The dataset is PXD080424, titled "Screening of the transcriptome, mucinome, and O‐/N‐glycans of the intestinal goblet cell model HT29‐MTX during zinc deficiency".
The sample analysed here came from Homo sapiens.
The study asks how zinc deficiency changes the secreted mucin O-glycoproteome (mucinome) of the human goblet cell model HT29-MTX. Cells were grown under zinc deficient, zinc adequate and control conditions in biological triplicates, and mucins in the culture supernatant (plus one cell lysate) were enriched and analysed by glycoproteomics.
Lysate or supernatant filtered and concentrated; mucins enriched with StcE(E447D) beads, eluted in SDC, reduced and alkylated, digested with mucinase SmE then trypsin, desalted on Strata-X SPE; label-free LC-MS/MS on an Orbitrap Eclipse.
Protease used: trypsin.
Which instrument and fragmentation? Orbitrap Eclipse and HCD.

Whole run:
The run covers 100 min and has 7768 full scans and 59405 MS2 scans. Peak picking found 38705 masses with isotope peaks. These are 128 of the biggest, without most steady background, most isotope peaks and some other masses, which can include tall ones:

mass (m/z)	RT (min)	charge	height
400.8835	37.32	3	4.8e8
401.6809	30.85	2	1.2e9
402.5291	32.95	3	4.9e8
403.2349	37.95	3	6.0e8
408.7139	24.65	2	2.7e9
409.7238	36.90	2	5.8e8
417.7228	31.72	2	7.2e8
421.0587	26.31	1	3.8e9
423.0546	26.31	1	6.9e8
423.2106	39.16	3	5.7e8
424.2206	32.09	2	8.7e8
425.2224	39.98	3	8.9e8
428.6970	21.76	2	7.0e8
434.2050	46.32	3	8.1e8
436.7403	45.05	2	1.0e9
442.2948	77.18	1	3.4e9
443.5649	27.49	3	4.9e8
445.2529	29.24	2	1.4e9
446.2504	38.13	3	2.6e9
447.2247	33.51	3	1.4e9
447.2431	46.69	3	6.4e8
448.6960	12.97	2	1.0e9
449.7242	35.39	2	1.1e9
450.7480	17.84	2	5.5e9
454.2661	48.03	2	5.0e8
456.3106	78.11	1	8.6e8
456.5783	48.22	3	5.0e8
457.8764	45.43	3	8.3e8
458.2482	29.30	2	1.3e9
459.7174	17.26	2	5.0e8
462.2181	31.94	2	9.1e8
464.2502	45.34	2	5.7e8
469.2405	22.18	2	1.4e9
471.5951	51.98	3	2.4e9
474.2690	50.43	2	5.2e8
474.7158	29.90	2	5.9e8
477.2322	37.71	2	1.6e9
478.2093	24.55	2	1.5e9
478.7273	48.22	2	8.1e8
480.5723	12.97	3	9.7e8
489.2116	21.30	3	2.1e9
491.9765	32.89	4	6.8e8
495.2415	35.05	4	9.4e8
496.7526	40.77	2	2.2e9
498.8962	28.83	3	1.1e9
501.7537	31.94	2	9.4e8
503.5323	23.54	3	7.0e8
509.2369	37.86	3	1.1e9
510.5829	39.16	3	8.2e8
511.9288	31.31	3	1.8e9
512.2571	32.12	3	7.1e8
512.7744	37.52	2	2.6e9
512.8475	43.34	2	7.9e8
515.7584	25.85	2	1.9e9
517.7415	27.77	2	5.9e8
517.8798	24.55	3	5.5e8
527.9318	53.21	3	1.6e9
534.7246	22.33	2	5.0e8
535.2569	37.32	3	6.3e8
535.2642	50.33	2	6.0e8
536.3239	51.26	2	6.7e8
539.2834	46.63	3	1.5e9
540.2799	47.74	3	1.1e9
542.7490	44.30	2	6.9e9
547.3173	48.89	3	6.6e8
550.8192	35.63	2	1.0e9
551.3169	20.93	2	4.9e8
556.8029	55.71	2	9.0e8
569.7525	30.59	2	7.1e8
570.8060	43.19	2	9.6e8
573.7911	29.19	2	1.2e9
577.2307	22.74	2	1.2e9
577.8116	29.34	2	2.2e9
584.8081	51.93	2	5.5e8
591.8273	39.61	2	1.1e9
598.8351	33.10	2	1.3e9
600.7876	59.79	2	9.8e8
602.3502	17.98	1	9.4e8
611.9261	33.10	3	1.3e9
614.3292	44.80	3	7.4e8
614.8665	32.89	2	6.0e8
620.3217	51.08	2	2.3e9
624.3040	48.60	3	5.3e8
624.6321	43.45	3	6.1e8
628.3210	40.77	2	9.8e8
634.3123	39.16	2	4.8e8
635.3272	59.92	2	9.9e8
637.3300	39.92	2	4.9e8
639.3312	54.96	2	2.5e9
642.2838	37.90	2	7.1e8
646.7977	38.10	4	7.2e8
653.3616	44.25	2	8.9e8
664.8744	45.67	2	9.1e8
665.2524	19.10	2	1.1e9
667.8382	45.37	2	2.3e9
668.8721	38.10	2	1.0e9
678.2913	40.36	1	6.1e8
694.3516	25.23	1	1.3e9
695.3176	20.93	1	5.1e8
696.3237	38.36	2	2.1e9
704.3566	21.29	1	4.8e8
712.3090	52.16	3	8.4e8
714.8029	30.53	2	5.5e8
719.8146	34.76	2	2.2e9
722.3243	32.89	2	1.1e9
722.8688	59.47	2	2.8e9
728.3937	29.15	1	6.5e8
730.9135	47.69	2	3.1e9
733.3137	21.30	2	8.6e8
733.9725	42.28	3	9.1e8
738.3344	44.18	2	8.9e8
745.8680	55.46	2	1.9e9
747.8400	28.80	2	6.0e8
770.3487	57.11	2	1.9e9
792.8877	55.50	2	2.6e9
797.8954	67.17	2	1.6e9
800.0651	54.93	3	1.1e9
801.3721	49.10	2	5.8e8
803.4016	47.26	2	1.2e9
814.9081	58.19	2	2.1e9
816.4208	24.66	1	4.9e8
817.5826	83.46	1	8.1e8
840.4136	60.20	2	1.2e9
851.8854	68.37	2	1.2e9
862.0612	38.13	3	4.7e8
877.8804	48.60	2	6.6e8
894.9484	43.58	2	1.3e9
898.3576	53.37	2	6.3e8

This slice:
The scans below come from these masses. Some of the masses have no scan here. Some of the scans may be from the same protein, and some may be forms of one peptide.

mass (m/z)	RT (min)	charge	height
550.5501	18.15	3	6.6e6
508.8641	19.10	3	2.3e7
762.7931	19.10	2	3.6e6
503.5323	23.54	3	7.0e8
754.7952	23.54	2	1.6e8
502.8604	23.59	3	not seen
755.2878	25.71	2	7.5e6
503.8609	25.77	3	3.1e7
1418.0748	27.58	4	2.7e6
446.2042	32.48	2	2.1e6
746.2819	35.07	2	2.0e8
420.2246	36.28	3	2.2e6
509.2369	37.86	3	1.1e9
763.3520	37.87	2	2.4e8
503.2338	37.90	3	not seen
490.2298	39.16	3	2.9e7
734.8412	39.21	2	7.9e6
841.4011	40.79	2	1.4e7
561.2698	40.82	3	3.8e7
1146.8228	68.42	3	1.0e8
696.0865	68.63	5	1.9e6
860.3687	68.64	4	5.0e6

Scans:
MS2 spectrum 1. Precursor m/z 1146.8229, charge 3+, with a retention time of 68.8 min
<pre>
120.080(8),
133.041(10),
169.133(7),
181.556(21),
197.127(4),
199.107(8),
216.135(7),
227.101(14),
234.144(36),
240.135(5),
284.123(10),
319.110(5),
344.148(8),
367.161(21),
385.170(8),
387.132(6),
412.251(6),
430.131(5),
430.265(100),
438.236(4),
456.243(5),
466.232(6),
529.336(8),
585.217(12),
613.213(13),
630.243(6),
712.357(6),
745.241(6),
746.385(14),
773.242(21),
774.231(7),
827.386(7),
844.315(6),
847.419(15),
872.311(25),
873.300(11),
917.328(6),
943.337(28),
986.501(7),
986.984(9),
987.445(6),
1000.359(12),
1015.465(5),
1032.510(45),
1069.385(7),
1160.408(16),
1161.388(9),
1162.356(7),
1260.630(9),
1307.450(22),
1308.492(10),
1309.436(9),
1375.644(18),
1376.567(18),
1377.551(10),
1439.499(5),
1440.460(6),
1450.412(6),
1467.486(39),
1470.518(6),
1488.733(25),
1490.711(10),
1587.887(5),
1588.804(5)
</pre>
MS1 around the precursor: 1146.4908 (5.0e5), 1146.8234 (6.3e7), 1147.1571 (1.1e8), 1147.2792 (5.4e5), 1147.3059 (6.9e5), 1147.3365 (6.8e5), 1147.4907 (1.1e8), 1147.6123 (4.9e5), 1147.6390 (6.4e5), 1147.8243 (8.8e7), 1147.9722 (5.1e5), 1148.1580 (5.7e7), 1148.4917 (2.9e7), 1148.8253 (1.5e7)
Plausible peptides:
  AC[Carbamidomethyl]EDHC[Carbamidomethyl]VAGC[Carbamidomethyl]FC[Carbamidomethyl]PEGTVLDDIGQTGC[Carbamidomethyl]VPVSK (99%)
Labelled peaks: 120.080 is Imm-F, 133.041 is Imm-C(cam), 169.133 is internal-VP-28, 197.127 is internal-VP, 199.107 is internal-PE-28, 216.135 is y2-18, 227.101 is internal-PE, 234.144 is y2, 284.123 is internal-PEG, 385.170 is internal-PEGT, 387.132 is internal-C[Carbamidomethyl]PE, 412.251 is y4-18, 430.265 is y4, 529.336 is y5, 613.213 is b5, 745.241 is a6, 746.385 is y7, 773.242 is b6, 847.419 is y8, 872.311 is b7, 917.328 is b16-18^2, 943.337 is b8, 986.501 is y19^2, 1000.359 is b9, 1032.510 is y10, 1160.408 is b10, 1260.630 is y12, 1307.450 is b11, 1375.644 is y13, 1439.499 is a12, 1467.486 is b12, 1488.733 is y14

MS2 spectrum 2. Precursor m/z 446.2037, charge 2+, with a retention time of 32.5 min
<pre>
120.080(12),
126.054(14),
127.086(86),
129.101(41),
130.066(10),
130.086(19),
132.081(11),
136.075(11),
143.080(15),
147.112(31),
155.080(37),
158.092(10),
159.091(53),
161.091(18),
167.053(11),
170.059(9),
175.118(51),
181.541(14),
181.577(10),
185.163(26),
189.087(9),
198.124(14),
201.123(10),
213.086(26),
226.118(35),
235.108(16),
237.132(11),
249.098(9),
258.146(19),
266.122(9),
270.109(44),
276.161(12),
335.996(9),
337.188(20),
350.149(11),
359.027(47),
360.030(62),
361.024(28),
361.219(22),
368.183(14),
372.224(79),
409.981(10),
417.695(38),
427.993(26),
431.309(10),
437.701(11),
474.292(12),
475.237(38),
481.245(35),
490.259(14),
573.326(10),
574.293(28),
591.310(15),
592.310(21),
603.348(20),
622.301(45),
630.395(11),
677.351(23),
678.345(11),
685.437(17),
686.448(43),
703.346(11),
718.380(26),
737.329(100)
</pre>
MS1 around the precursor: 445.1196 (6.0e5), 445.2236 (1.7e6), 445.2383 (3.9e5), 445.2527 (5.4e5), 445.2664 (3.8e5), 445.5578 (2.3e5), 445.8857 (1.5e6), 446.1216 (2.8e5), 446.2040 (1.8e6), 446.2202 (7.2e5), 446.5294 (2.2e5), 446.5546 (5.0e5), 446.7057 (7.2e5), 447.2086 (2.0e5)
Plausible peptides:
  GPDFCPQK (99%)
Labelled peaks: 120.080 is Imm-F, 127.086 is a2, 129.101 is y1-18, 130.086 is y1-17, 147.112 is y1, 155.080 is b2, 258.146 is y2-17, 270.109 is b3, 372.224 is y3, 417.695 is y7^2, 475.237 is y4, 622.301 is y5, 737.329 is y6

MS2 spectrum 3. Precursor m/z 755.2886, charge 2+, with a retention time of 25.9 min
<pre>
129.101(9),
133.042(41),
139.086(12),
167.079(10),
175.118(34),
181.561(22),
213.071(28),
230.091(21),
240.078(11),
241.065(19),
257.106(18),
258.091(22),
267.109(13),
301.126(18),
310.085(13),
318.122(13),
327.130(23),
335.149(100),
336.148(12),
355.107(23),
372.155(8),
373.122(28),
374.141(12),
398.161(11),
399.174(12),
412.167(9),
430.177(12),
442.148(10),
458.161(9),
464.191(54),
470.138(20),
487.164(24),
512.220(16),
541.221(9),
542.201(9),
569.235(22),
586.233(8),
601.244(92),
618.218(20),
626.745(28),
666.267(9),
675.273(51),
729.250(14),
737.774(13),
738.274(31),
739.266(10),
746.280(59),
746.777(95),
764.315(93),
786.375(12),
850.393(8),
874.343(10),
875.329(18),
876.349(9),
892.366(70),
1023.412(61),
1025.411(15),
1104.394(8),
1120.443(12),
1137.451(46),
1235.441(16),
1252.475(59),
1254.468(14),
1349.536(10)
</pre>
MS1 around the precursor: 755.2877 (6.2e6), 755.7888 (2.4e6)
Plausible peptides:
  C[Carbamidomethyl]PN[Deamidated]NMQYHEC[Carbamidomethyl]R (99%)
Labelled peaks: 133.042 is a1, 175.118 is y1, 240.078 is b2-18, 258.091 is b2, 267.109 is internal-HE, 318.122 is y2-17, 327.130 is internal-PN[Deamidated]N, 335.149 is y2, 355.107 is b3-18, 373.122 is b3, 374.141 is y5-17^2, 464.191 is y3, 470.138 is b4-17, 487.164 is b4, 512.220 is y7^2, 569.235 is y8^2, 586.233 is internal-PN[Deamidated]NMQ, 601.244 is y4, 626.745 is y9^2, 666.267 is y10-18^2, 675.273 is y10^2, 746.280 is p-18^2, 746.777 is p-17^2, 764.315 is y5, 875.329 is y6-17, 892.366 is y6, 1023.412 is y7, 1120.443 is y8-17, 1137.451 is y8, 1235.441 is y9-17, 1252.475 is y9, 1349.536 is y10

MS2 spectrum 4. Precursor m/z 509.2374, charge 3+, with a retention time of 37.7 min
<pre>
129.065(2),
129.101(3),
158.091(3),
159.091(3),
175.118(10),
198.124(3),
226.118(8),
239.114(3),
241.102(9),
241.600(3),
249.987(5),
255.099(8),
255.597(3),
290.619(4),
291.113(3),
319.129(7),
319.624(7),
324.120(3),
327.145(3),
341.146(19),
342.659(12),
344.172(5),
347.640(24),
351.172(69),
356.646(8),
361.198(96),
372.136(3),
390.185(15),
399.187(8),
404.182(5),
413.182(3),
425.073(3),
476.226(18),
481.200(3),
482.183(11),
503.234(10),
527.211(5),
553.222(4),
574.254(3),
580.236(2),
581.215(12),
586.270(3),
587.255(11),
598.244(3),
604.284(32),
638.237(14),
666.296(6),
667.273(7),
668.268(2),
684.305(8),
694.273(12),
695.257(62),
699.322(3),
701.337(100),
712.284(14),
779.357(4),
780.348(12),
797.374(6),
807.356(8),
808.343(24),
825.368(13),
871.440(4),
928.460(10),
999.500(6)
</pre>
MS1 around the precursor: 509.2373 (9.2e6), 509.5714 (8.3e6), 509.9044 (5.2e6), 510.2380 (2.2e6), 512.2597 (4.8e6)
Plausible peptides:
  QC[Carbamidomethyl]THAGGLPQDWR (99%)
Labelled peaks: 129.065 is internal-AG, 158.091 is y1-17, 159.091 is Imm-W, 175.118 is y1, 198.124 is internal-PQ-28, 226.118 is internal-PQ, 239.114 is internal-TH, 255.099 is b4-18^2, 290.619 is b5-18^2, 291.113 is b5-17^2, 319.129 is b6-18^2, 319.624 is b6-17^2, 341.146 is internal-PQD, 342.659 is y5-17^2, 344.172 is y2-17, 347.640 is b7-18^2, 351.172 is y5^2, 356.646 is b7^2, 361.198 is y2, 372.136 is b3-18, 404.182 is b8-18^2, 476.226 is y3, 503.234 is p-18^3, 574.254 is b11-18^2, 580.236 is b5-18, 581.215 is b5-17, 586.270 is y4-18, 587.255 is y4-17, 598.244 is b5, 604.284 is y4, 638.237 is b6-17, 684.305 is y5-17, 694.273 is b7-18, 695.257 is b7-17, 699.322 is y12^2, 701.337 is y5, 712.284 is b7, 797.374 is a8, 807.356 is b8-18, 808.343 is b8-17, 825.368 is b8, 871.440 is y7, 928.460 is y8, 999.500 is y9

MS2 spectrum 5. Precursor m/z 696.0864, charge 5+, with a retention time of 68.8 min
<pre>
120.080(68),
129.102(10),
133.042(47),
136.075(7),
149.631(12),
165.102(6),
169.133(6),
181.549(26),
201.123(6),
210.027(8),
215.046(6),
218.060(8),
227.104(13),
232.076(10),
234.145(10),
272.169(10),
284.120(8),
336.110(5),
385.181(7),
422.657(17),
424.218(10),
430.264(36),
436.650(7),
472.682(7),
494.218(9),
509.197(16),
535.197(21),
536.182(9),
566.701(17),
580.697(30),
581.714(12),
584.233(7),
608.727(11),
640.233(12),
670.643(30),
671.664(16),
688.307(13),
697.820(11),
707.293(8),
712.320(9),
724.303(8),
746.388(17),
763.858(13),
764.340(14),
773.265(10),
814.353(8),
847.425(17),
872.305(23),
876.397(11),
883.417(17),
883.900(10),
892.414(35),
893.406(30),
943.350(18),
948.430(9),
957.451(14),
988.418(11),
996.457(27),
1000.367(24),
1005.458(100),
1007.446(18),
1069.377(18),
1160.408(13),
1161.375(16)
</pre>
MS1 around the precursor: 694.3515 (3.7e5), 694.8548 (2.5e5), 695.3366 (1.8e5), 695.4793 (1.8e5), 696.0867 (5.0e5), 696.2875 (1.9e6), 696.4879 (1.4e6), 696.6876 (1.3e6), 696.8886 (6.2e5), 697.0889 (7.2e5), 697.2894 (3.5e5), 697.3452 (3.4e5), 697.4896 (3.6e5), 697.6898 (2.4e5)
Plausible peptides:
  AC[Carbamidomethyl]EDHC[Carbamidomethyl]VAGC[Carbamidomethyl]FC[Carbamidomethyl]PEGTVLDDIGQTGC[Carbamidomethyl]VPVSK plus a calcium ion in place of two protons (+37.947 Da), site not determined (40%)
Labelled peaks: 120.080 is Imm-F, 129.102 is y1-18, 133.042 is Imm-C(cam), 201.123 is internal-TV, 218.060 is internal-GC[Carbamidomethyl], 227.104 is internal-PE, 232.076 is b2, 234.145 is y2, 424.218 is y8^2, 430.264 is y4, 436.650 is b7^2, 580.697 is b10^2, 707.293 is y13^2, 746.388 is y7, 763.858 is y14^2, 847.425 is y8, 872.305 is b7, 883.417 is y17-18^2, 883.900 is y17-17^2, 892.414 is y17^2, 943.350 is b8, 948.430 is y18-17^2, 996.457 is y19-18^2, 1000.367 is b9, 1005.458 is y19^2, 1160.408 is b10

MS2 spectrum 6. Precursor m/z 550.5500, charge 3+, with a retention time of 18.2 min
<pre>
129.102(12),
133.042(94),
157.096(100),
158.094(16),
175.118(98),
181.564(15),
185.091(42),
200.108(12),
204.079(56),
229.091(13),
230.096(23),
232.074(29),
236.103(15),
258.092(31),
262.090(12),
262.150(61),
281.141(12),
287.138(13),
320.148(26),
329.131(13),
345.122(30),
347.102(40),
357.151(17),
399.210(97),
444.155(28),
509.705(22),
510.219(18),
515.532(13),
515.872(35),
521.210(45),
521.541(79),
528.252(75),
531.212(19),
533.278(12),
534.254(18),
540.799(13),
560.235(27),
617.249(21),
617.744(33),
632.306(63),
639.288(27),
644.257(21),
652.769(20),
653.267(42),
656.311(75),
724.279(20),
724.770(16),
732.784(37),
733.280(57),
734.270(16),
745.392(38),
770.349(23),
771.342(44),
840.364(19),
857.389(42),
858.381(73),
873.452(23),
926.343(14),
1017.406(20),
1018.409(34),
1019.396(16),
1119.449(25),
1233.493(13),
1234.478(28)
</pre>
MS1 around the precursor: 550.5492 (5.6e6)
Plausible peptides:
  SPC[Carbamidomethyl]ADTC[Carbamidomethyl]SN[Deamidated]QEHSR (98%)
Labelled peaks: 133.042 is Imm-C(cam), 157.096 is a2, 158.094 is y1-17, 175.118 is y1, 185.091 is b2, 200.108 is y3^2, 204.079 is internal-C[Carbamidomethyl]A-28, 230.096 is internal-PC[Carbamidomethyl]-28, 232.074 is internal-C[Carbamidomethyl]A, 258.092 is internal-PC[Carbamidomethyl], 262.150 is y2, 320.148 is y5-17^2, 329.131 is internal-PC[Carbamidomethyl]A, 345.122 is b3, 347.102 is internal-C[Carbamidomethyl]AD, 399.210 is y3, 444.155 is internal-PC[Carbamidomethyl]AD, 509.705 is y8^2, 521.541 is y13^3, 528.252 is y4, 560.235 is y9^2, 617.744 is y10^2, 639.288 is y5-17, 644.257 is y11-18^2, 653.267 is y11^2, 656.311 is y5, 724.279 is y12-18^2, 724.770 is y12-17^2, 733.280 is y12^2, 771.342 is y6, 840.364 is y7-18, 858.381 is y7, 1018.409 is y8, 1119.449 is y9, 1234.478 is y10

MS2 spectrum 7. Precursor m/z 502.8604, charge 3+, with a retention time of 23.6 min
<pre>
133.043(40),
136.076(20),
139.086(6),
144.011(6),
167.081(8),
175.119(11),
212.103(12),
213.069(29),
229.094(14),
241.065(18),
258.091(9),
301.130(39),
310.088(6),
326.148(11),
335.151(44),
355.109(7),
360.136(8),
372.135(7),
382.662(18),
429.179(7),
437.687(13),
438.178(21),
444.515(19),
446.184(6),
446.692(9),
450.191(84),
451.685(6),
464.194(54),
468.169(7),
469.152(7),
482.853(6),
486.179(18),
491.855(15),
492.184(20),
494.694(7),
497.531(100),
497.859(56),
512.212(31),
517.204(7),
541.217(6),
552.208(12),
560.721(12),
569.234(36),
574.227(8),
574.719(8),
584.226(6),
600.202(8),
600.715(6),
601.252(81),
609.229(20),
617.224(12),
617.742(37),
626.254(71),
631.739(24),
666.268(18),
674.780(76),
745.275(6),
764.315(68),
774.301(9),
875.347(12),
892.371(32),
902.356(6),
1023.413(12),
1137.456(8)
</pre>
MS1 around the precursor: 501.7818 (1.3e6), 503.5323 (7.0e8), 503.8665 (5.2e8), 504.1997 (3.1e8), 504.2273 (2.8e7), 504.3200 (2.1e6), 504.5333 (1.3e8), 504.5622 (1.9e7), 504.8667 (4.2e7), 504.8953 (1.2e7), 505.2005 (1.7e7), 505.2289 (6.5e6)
Plausible peptides: no confident match

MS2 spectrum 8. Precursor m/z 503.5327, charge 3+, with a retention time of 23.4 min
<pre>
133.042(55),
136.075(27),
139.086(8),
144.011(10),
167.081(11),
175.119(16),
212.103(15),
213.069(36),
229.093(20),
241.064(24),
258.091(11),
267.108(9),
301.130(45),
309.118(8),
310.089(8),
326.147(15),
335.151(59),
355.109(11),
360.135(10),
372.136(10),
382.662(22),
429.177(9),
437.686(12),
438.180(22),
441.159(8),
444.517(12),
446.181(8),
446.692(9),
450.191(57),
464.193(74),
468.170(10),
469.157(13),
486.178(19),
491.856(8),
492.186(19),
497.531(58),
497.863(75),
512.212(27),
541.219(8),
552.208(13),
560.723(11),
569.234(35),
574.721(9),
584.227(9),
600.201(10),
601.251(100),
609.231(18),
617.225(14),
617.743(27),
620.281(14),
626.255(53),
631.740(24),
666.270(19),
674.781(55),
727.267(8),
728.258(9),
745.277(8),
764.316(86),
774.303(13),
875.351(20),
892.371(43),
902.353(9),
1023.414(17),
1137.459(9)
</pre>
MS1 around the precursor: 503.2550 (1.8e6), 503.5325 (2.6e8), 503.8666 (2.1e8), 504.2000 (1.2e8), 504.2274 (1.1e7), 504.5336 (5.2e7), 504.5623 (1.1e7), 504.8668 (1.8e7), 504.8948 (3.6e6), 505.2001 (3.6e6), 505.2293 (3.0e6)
Compared with scan 3, this peptide measures about 0.99 Da lighter. Recurring here: scan 3's y3, y4, y5, y6, y7, y7^2, y8 and y8^2. Moved by the same mass, divided by the ion's charge: that scan's b3 to 372.136, b4 to 486.178, y9^2 to 626.255, y10^2 to 674.781.
Plausible peptides:
  C[Carbamidomethyl]PNNMQYHEC[Carbamidomethyl]R (99%)
Labelled peaks: 133.042 is a1, 136.075 is Imm-Y, 175.119 is y1, 212.103 is internal-PN, 229.093 is internal-NN, 258.091 is b2, 267.108 is internal-HE, 301.130 is y4^2, 326.147 is internal-PNN, 335.151 is y2, 355.109 is b3-17, 360.135 is internal-NNM, 372.136 is b3, 382.662 is y5^2, 437.686 is y6-18^2, 438.180 is y6-17^2, 446.181 is y3-18, 446.692 is y6^2, 450.191 is y10^3, 464.193 is y3, 468.170 is b4-18, 486.178 is b4, 497.531 is p-18^3, 497.863 is p-17^3, 512.212 is y7^2, 560.723 is y8-17^2, 569.234 is y8^2, 584.227 is y4-17, 601.251 is y4, 617.225 is b5, 617.743 is y9-17^2, 626.255 is y9^2, 666.270 is y10-17^2, 674.781 is y10^2, 727.267 is b6-18, 728.258 is b6-17, 745.277 is b6, 764.316 is y5, 875.351 is y6-17, 892.371 is y6, 1023.414 is y7, 1137.459 is y8

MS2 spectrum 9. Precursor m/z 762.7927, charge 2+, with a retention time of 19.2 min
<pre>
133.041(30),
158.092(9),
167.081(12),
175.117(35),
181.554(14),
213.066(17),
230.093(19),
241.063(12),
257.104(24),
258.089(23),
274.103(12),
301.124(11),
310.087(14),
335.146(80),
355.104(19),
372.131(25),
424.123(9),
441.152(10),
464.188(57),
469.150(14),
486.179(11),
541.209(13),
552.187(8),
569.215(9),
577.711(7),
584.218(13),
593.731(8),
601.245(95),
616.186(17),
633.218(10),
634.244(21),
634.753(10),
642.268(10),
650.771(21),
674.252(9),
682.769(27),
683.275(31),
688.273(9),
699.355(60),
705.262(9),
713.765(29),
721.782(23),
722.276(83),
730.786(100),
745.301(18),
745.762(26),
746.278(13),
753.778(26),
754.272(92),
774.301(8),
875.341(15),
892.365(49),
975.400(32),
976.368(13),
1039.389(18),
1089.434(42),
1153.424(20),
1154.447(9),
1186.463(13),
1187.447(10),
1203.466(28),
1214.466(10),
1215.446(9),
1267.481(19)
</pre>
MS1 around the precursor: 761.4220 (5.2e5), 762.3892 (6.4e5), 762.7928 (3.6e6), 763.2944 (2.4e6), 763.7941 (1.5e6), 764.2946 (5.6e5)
Against scan 8, the neutral mass is about 15.99 Da heavier. The peaks in common include scan 8's b2, b3, y1, y2, y3, y4 and y6. Moved by the same mass, divided by the ion's charge: that scan's y7 to 1039.389, y9^2 to 634.244, y10^2 to 682.769.
Plausible peptides:
  C[Carbamidomethyl]PNNM[Oxidation]QYHEC[Carbamidomethyl]R (99%)
Labelled peaks: 133.041 is a1, 158.092 is y1-17, 175.117 is y1, 230.093 is a2, 258.089 is b2, 301.124 is internal-YH, 335.146 is y2, 355.104 is b3-17, 372.131 is b3, 464.188 is y3, 469.150 is b4-17, 584.218 is y4-17, 601.245 is y4, 616.186 is b5-17, 634.244 is y9^2, 650.771 is y10-64^2, 674.252 is y10-17^2, 682.769 is y10^2, 683.275 is y10^2 13C, 730.786 is p-64^2, 753.778 is p-18^2, 754.272 is p-17^2, 875.341 is y6-17, 892.365 is y6, 975.400 is y7-64, 1039.389 is y7, 1267.481 is y9

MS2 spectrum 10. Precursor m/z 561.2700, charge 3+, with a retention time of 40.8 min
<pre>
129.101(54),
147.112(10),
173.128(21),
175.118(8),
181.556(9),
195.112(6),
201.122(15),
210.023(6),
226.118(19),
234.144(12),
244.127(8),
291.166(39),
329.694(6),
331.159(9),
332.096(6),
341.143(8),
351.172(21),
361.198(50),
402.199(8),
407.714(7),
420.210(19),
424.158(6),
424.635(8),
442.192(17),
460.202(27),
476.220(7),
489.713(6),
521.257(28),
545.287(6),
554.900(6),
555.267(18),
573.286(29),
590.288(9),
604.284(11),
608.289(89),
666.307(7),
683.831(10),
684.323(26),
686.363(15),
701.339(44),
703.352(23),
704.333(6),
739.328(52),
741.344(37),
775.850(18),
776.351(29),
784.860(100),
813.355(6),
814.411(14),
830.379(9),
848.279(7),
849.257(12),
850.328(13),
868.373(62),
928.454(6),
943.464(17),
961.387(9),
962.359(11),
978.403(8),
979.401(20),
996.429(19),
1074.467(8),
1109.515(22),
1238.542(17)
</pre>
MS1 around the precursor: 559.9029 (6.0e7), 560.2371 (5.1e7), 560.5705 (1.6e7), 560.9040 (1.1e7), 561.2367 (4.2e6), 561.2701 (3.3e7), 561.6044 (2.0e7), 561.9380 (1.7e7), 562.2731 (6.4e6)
Against scan 4, the neutral mass is about 156.10 Da heavier. Recurring here: that scan's y1, y2, y3, y4, y5, y5^2 and y8. Moved by the same mass: that scan's b7 to 868.373 (b8 here).
Plausible peptides:
  RQC[Carbamidomethyl]THAGGLPQDWR (99%)
Labelled peaks: 175.118 is y1, 341.143 is internal-PQD, 351.172 is y5^2, 361.198 is y2, 407.714 is y6^2, 476.220 is y3, 555.267 is p-18^3, 604.284 is y4, 684.323 is y5-17, 701.339 is y5, 814.411 is y6, 868.373 is b8, 928.454 is y8

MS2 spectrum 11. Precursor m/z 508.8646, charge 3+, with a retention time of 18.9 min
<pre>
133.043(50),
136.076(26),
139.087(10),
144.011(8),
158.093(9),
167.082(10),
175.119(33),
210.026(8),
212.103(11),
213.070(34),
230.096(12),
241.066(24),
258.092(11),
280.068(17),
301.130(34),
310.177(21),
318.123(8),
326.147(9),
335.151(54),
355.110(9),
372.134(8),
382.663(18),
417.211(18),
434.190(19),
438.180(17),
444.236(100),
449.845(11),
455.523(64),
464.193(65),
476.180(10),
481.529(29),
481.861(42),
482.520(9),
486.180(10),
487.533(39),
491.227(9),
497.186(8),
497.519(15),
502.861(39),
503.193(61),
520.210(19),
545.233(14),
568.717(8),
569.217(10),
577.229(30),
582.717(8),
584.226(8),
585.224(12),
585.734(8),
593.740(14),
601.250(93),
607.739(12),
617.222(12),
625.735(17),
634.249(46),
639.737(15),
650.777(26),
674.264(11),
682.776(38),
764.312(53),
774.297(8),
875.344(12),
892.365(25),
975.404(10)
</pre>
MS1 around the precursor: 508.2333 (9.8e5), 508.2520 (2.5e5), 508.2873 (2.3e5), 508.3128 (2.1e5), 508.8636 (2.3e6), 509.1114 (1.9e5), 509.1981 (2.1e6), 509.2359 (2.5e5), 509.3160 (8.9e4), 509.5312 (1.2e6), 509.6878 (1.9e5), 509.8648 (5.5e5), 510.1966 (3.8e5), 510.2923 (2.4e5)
The same neutral mass as scan 9, in a different charge state and at about the same time. The peaks in common include scan 9's b3, y1, y2, y3, y4, y6, y9^2 and y10^2.
Plausible peptides:
  C[Carbamidomethyl]PNNM[Oxidation]QYHEC[Carbamidomethyl]R (99%)
Labelled peaks: 133.043 is a1, 136.076 is Imm-Y, 158.093 is y1-17, 175.119 is y1, 212.103 is internal-PN, 230.096 is a2, 258.092 is b2, 301.130 is y4^2, 318.123 is y2-17, 326.147 is internal-PNN, 335.151 is y2, 355.110 is b3-17, 372.134 is b3, 382.663 is y5^2, 438.180 is y6-17^2, 455.523 is y10^3, 464.193 is y3, 486.180 is b4, 487.533 is p-64^3, 502.861 is p-18^3, 503.193 is p-17^3, 520.210 is y7^2, 545.233 is y8-64^2, 568.717 is y8-17^2, 569.217 is b5-64, 577.229 is y8^2, 584.226 is y4-17, 601.250 is y4, 625.735 is y9-17^2, 634.249 is y9^2, 650.777 is y10-64^2, 674.264 is y10-17^2, 682.776 is y10^2, 764.312 is y5, 875.344 is y6-17, 892.365 is y6

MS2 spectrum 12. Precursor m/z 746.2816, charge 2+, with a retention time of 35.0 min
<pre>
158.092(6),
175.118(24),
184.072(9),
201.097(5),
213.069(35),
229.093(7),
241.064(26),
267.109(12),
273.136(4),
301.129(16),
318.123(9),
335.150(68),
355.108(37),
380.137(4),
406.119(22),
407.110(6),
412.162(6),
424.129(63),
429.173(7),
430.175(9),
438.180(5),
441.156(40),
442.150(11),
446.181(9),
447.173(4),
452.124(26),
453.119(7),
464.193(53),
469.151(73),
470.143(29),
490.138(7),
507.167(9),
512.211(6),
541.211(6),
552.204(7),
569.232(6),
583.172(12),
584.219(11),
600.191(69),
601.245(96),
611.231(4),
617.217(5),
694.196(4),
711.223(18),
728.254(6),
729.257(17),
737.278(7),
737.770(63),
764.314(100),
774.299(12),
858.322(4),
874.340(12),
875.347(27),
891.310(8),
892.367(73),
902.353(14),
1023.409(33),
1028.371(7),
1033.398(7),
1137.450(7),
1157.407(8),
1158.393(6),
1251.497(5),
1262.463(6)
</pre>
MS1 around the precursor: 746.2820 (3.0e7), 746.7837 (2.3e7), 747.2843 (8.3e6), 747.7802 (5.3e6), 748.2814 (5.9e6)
Relative to scan 8, this peptide measures about 17.03 Da lighter. The peaks in common include scan 8's y3, y4, y5, y6, y7, y7^2, y8 and y8^2. Shifted by that mass: scan 8's b2 to 241.064, b3 to 355.108, b4 to 469.151, b5 to 600.191, b6 to 728.254.
Plausible peptides:
  C[Pyro-carbamidomethyl]PNNMQYHEC[Carbamidomethyl]R (75%)
Labelled peaks: 158.092 is y1-17, 175.118 is y1, 201.097 is internal-NN-28, 213.069 is a2, 229.093 is internal-NN, 241.064 is b2, 267.109 is internal-HE, 273.136 is internal-YH-28, 301.129 is internal-YH, 318.123 is y2-17, 335.150 is y2, 355.108 is b3, 412.162 is internal-YHE-18, 430.175 is internal-YHE, 438.180 is y6-17^2, 441.156 is a4, 446.181 is y3-18, 452.124 is b4-17, 464.193 is y3, 469.151 is b4, 512.211 is y7^2, 569.232 is y8^2, 584.219 is y4-17, 600.191 is b5, 601.245 is y4, 711.223 is b6-17, 728.254 is b6, 737.278 is p-18^2, 737.770 is p-17^2, 764.314 is y5, 875.347 is y6-17, 891.310 is b7, 892.367 is y6, 1023.409 is y7, 1028.371 is b8, 1137.450 is y8, 1157.407 is b9, 1251.497 is y9

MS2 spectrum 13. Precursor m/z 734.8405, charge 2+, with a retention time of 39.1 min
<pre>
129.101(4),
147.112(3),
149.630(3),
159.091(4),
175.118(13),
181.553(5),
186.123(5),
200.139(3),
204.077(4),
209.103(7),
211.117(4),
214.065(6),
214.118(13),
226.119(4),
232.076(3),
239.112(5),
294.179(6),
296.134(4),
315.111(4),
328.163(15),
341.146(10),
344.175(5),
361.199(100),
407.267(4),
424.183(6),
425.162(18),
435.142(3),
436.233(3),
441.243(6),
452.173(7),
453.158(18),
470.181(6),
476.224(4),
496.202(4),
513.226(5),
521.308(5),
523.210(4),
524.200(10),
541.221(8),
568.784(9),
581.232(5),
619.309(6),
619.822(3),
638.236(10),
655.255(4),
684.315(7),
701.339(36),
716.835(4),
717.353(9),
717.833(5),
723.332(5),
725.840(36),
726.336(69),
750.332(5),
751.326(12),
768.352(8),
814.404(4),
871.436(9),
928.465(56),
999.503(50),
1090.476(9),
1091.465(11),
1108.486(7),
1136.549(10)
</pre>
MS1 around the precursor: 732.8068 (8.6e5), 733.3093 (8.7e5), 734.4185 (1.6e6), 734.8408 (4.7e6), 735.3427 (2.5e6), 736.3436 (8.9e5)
Compared with scan 4, the neutral mass is about 57.02 Da lighter. Shared peaks include that scan's y1, y2, y3, y5, y7, y8 and y9. Moved by the same mass: that scan's b5 to 541.221, b7 to 655.255, b8 to 768.352.
Plausible peptides:
  QCTHAGGLPQDWR (99%)
Labelled peaks: 159.091 is Imm-W, 175.118 is y1, 204.077 is a2, 209.103 is internal-HA, 214.065 is b2-18, 226.119 is internal-PQ, 232.076 is b2, 239.112 is internal-TH, 315.111 is b3-18, 341.146 is internal-PQD, 344.175 is y2-17, 361.199 is y2, 436.233 is y7^2, 452.173 is b4-18, 453.158 is b4-17, 470.181 is b4, 476.224 is y3, 513.226 is a5, 523.210 is b5-18, 524.200 is b5-17, 541.221 is b5, 568.784 is y10^2, 619.309 is y11^2, 638.236 is b7-17, 655.255 is b7, 684.315 is y5-17, 701.339 is y5, 725.840 is p-18^2, 726.336 is p-17^2, 750.332 is b8-18, 751.326 is b8-17, 768.352 is b8, 871.436 is y7, 928.465 is y8, 999.503 is y9, 1090.476 is b11-18, 1091.465 is b11-17, 1108.486 is b11, 1136.549 is y10

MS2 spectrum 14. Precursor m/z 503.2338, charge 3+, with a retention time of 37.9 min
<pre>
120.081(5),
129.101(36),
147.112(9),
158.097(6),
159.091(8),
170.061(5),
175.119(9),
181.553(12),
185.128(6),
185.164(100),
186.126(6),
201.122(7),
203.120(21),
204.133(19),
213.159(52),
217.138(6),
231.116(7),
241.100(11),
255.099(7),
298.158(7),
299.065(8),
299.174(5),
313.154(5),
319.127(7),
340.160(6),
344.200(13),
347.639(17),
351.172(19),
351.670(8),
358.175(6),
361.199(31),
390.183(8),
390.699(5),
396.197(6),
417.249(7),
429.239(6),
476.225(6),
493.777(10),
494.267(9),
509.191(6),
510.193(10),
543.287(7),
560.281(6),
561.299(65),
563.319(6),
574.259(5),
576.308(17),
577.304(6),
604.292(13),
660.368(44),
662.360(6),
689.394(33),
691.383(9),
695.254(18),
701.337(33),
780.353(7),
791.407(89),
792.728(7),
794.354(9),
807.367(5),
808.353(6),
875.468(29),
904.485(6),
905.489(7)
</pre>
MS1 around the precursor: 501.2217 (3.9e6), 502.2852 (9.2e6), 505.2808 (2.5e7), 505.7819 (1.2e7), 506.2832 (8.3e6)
Compared with scan 4, the neutral mass is about 18.01 Da lighter. The peaks in common include that scan's y1, y2, y3, y4, y5 and y5^2. Moved by the same mass, divided by the ion's charge: that scan's b7^2 to 347.639, b8 to 807.367.
Plausible peptides:
  QC[Carbamidomethyl]T[Dehydrated]HAGGLPQDWR (80%)
Labelled peaks: 159.091 is Imm-W, 175.119 is y1, 255.099 is b4^2, 319.127 is b6^2, 347.639 is b7^2, 351.172 is y5^2, 361.199 is y2, 476.225 is y3, 509.191 is b4, 560.281 is y10-17^2, 574.259 is b11^2, 604.292 is y4, 701.337 is y5, 807.367 is b8

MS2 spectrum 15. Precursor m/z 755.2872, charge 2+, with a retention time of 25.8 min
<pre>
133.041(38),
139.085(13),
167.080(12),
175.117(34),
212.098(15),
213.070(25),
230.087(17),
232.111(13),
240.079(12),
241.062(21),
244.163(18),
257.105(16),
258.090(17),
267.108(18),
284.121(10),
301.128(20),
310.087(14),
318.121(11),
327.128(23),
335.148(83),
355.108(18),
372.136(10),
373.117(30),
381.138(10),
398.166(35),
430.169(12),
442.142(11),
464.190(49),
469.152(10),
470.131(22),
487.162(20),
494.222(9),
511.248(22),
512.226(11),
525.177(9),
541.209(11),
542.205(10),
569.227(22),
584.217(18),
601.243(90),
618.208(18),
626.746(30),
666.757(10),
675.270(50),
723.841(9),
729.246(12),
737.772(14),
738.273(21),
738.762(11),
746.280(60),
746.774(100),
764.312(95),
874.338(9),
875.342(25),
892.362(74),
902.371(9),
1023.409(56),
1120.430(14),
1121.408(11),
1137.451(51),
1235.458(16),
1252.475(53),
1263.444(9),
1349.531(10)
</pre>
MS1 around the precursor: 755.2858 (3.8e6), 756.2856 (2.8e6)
Same precursor as scan 3 and at about the same time. Recurring here: that scan's y6, y7, y8, y8^2, y9, y9^2, y10 and y10^2.
Plausible peptides:
  C[Carbamidomethyl]PN[Deamidated]NMQYHEC[Carbamidomethyl]R (99%)
Labelled peaks: 133.041 is a1, 175.117 is y1, 240.079 is b2-18, 258.090 is b2, 267.108 is internal-HE, 301.128 is internal-YH, 318.121 is y2-17, 327.128 is internal-PN[Deamidated]N, 335.148 is y2, 355.108 is b3-18, 373.117 is b3, 430.169 is internal-YHE, 464.190 is y3, 469.152 is b4-18, 470.131 is b4-17, 487.162 is b4, 569.227 is y8^2, 584.217 is y4-17, 601.243 is y4, 618.208 is b5, 626.746 is y9^2, 666.757 is y10-17^2, 675.270 is y10^2, 746.280 is p-18^2, 746.774 is p-17^2, 764.312 is y5, 875.342 is y6-17, 892.362 is y6, 1023.409 is y7, 1120.430 is y8-17, 1137.451 is y8, 1235.458 is y9-17, 1252.475 is y9, 1349.531 is y10

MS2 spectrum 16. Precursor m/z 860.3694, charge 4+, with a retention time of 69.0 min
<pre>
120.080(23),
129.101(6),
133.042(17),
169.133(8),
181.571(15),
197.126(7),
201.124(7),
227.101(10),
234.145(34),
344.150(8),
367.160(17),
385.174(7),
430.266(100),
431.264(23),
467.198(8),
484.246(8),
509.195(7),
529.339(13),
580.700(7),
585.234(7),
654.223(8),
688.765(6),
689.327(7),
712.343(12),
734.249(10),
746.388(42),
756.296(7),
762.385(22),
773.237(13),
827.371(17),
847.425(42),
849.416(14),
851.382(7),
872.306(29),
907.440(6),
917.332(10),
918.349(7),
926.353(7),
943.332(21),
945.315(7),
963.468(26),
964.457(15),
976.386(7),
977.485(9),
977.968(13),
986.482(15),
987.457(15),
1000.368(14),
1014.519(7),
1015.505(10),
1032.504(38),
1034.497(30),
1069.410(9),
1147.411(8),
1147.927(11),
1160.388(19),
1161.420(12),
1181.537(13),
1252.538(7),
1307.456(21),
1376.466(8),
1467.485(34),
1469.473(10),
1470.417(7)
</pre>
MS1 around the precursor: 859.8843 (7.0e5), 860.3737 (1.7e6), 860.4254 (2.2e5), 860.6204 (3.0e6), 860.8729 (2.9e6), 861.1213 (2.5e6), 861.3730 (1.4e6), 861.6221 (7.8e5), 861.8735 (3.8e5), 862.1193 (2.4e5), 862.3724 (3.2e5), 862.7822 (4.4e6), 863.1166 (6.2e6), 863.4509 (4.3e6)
Same neutral mass as scan 1, in a different charge state and at about the same time. Recurring here: that scan's b12, y2, y4, y5, y7, y8, y10 and y19^2.
Plausible peptides:
  AC[Carbamidomethyl]EDHC[Carbamidomethyl]VAGC[Carbamidomethyl]FC[Carbamidomethyl]PEGTVLDDIGQTGC[Carbamidomethyl]VPVSK (90%)
Labelled peaks: 120.080 is Imm-F, 129.101 is y1-18, 133.042 is Imm-C(cam), 201.124 is internal-TV, 227.101 is internal-PE, 234.145 is y2, 385.174 is internal-PEGT, 430.266 is y4, 529.339 is y5, 580.700 is b10^2, 654.223 is b11^2, 734.249 is b12^2, 746.388 is y7, 773.237 is b6, 847.425 is y8, 872.306 is b7, 917.332 is b16-18^2, 943.332 is b8, 977.485 is y19-18^2, 977.968 is y19-17^2, 986.482 is y19^2, 1000.368 is b9, 1014.519 is y10-18, 1015.505 is y10-17, 1032.504 is y10, 1160.388 is b10, 1307.456 is b11, 1467.485 is b12

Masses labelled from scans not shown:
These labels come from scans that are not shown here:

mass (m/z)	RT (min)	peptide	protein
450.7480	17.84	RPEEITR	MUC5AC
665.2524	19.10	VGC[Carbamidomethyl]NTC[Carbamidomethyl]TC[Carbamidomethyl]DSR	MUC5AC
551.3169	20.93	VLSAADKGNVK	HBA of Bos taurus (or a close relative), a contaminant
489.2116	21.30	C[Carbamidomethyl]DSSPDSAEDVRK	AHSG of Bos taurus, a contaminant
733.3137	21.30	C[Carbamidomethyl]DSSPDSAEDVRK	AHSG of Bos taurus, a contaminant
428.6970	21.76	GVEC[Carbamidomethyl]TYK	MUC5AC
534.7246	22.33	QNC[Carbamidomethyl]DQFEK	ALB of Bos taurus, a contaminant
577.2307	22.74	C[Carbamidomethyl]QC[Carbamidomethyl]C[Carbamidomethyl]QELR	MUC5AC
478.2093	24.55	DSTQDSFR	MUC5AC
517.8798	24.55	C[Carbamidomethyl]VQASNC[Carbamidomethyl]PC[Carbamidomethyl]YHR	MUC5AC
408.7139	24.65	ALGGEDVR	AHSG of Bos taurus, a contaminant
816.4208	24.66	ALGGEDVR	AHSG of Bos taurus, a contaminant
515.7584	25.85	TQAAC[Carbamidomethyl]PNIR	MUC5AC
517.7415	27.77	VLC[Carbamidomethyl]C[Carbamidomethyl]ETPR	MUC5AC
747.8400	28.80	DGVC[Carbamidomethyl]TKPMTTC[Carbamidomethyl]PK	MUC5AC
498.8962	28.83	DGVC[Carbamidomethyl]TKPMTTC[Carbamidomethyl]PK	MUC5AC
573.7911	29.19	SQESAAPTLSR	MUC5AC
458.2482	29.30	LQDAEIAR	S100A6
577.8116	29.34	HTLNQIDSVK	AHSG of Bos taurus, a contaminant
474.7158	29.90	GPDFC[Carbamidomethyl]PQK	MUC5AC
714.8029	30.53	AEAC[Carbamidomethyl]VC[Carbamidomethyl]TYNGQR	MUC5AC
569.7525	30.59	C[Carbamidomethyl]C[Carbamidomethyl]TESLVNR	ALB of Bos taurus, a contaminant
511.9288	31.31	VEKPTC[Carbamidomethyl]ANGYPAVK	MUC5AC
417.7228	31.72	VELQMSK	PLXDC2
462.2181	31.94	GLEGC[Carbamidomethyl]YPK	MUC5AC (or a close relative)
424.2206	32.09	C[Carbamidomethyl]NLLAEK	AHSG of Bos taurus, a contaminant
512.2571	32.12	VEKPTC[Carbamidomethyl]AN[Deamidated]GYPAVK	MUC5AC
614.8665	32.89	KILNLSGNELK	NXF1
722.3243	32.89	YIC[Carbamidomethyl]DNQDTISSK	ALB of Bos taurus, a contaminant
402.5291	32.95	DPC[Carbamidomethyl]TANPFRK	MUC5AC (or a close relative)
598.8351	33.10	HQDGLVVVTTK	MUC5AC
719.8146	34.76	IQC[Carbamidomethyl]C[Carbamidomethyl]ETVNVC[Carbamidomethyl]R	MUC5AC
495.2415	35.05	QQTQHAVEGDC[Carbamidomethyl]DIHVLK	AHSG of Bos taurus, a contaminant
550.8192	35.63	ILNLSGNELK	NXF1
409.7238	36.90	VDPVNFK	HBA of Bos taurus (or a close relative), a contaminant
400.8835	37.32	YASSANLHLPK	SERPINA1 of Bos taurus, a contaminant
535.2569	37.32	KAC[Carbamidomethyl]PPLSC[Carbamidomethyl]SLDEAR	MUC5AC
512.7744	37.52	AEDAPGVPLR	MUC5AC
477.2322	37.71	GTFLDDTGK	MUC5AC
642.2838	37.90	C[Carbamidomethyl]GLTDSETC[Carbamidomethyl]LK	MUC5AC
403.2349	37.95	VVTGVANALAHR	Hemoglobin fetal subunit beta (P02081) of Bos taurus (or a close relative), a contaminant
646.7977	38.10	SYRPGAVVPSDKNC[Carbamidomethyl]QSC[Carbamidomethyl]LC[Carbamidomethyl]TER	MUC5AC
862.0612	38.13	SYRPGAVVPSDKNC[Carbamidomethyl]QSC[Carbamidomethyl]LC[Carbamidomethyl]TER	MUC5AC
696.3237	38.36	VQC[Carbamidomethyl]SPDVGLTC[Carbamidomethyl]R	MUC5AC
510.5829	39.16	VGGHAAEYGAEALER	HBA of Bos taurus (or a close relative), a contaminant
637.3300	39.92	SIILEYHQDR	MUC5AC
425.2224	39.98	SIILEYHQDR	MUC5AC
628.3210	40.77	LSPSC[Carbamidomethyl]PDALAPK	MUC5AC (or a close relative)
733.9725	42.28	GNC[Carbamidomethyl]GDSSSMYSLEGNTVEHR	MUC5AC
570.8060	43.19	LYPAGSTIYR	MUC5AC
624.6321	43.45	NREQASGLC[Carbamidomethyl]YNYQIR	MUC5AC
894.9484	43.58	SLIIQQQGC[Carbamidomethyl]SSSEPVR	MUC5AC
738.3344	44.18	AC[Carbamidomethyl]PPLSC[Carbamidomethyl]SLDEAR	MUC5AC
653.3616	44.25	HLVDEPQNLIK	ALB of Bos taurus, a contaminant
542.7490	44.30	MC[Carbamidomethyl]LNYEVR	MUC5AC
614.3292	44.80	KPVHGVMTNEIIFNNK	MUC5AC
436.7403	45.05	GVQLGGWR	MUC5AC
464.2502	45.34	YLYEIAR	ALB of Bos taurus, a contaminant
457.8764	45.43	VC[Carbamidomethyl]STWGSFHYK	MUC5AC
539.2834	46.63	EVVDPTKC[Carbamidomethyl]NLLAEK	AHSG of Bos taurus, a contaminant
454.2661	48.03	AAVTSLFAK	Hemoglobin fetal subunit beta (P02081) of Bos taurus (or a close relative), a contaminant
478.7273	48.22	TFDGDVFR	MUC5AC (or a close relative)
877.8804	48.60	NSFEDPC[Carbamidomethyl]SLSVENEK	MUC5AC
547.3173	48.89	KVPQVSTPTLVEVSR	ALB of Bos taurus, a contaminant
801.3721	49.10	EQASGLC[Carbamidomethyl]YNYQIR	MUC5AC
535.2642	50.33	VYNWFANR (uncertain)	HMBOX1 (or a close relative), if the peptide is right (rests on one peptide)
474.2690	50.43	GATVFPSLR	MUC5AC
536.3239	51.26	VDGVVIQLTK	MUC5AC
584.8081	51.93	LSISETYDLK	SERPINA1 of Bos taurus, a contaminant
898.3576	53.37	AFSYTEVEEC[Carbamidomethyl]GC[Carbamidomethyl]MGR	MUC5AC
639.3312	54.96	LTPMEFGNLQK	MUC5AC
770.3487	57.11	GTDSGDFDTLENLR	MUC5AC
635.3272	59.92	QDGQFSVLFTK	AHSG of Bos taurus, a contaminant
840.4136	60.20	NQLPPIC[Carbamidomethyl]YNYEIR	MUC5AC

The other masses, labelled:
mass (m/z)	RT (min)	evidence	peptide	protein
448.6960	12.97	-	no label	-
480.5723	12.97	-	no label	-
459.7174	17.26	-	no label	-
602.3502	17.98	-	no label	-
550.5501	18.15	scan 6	SPC[Carbamidomethyl]ADTC[Carbamidomethyl]SN[Deamidated]QEHSR	MUC5AC
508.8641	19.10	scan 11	C[Carbamidomethyl]PNNM[Oxidation]QYHEC[Carbamidomethyl]R	MUC5AC
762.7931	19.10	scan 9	C[Carbamidomethyl]PNNM[Oxidation]QYHEC[Carbamidomethyl]R	MUC5AC
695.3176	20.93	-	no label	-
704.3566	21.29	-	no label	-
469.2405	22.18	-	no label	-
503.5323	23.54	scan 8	C[Carbamidomethyl]PNNMQYHEC[Carbamidomethyl]R	MUC5AC
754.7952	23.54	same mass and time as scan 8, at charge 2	C[Carbamidomethyl]PNNMQYHEC[Carbamidomethyl]R	MUC5AC
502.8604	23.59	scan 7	no label	-
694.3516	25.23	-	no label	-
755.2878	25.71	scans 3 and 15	C[Carbamidomethyl]PN[Deamidated]NMQYHEC[Carbamidomethyl]R	MUC5AC
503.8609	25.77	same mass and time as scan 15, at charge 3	C[Carbamidomethyl]PN[Deamidated]NMQYHEC[Carbamidomethyl]R	MUC5AC
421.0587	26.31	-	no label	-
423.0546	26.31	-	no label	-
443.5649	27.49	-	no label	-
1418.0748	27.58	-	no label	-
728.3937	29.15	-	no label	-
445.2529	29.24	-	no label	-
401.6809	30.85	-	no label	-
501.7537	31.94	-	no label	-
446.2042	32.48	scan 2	GPDFCPQK	MUC5AC
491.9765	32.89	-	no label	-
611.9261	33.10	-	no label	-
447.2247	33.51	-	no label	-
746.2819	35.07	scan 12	C[Pyro-carbamidomethyl]PNNMQYHEC[Carbamidomethyl]R (uncertain)	MUC5AC, if the peptide is right
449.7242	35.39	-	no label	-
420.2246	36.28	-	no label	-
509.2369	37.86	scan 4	QC[Carbamidomethyl]THAGGLPQDWR	MUC5AC
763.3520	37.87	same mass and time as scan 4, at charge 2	QC[Carbamidomethyl]THAGGLPQDWR	MUC5AC
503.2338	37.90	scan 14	QC[Carbamidomethyl]T[Dehydrated]HAGGLPQDWR (uncertain)	MUC5AC, if the peptide is right
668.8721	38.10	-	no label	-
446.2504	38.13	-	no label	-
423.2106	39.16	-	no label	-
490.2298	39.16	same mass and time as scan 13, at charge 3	QCTHAGGLPQDWR	MUC5AC
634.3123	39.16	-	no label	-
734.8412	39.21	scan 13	QCTHAGGLPQDWR	MUC5AC
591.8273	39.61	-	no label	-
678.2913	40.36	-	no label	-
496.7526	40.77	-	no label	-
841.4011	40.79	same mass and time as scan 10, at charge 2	RQC[Carbamidomethyl]THAGGLPQDWR	MUC5AC
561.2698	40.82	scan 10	RQC[Carbamidomethyl]THAGGLPQDWR	MUC5AC
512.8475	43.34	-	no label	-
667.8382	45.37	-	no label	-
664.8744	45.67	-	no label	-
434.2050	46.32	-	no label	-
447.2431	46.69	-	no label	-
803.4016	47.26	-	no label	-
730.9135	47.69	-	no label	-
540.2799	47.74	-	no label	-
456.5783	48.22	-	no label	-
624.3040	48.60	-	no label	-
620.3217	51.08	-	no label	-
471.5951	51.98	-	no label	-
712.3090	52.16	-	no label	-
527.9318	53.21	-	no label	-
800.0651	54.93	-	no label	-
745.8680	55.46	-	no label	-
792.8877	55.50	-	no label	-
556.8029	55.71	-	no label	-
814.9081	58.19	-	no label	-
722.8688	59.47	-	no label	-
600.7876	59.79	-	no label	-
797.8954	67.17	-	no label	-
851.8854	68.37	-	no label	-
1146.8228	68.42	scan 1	AC[Carbamidomethyl]EDHC[Carbamidomethyl]VAGC[Carbamidomethyl]FC[Carbamidomethyl]PEGTVLDDIGQTGC[Carbamidomethyl]VPVSK	MUC5AC
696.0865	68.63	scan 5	AC[Carbamidomethyl]EDHC[Carbamidomethyl]VAGC[Carbamidomethyl]FC[Carbamidomethyl]PEGTVLDDIGQTGC[Carbamidomethyl]VPVSK, carrying a calcium ion in place of two protons (+37.947 Da) at an undetermined site (only a guess)	MUC5AC, if the peptide is right
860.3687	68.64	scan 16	AC[Carbamidomethyl]EDHC[Carbamidomethyl]VAGC[Carbamidomethyl]FC[Carbamidomethyl]PEGTVLDDIGQTGC[Carbamidomethyl]VPVSK	MUC5AC
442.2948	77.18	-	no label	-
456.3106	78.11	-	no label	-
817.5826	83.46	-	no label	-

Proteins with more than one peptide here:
- Scans 1, 2, 3, 4, 6, 8, 9, 10, 11, 13, 15 and 16: 6 peptides of Mucin-5AC (MUC5AC, P98088). These scans cover residues 316-393 of its 5654 residues. Scans 5, 12 and 14 may belong here too.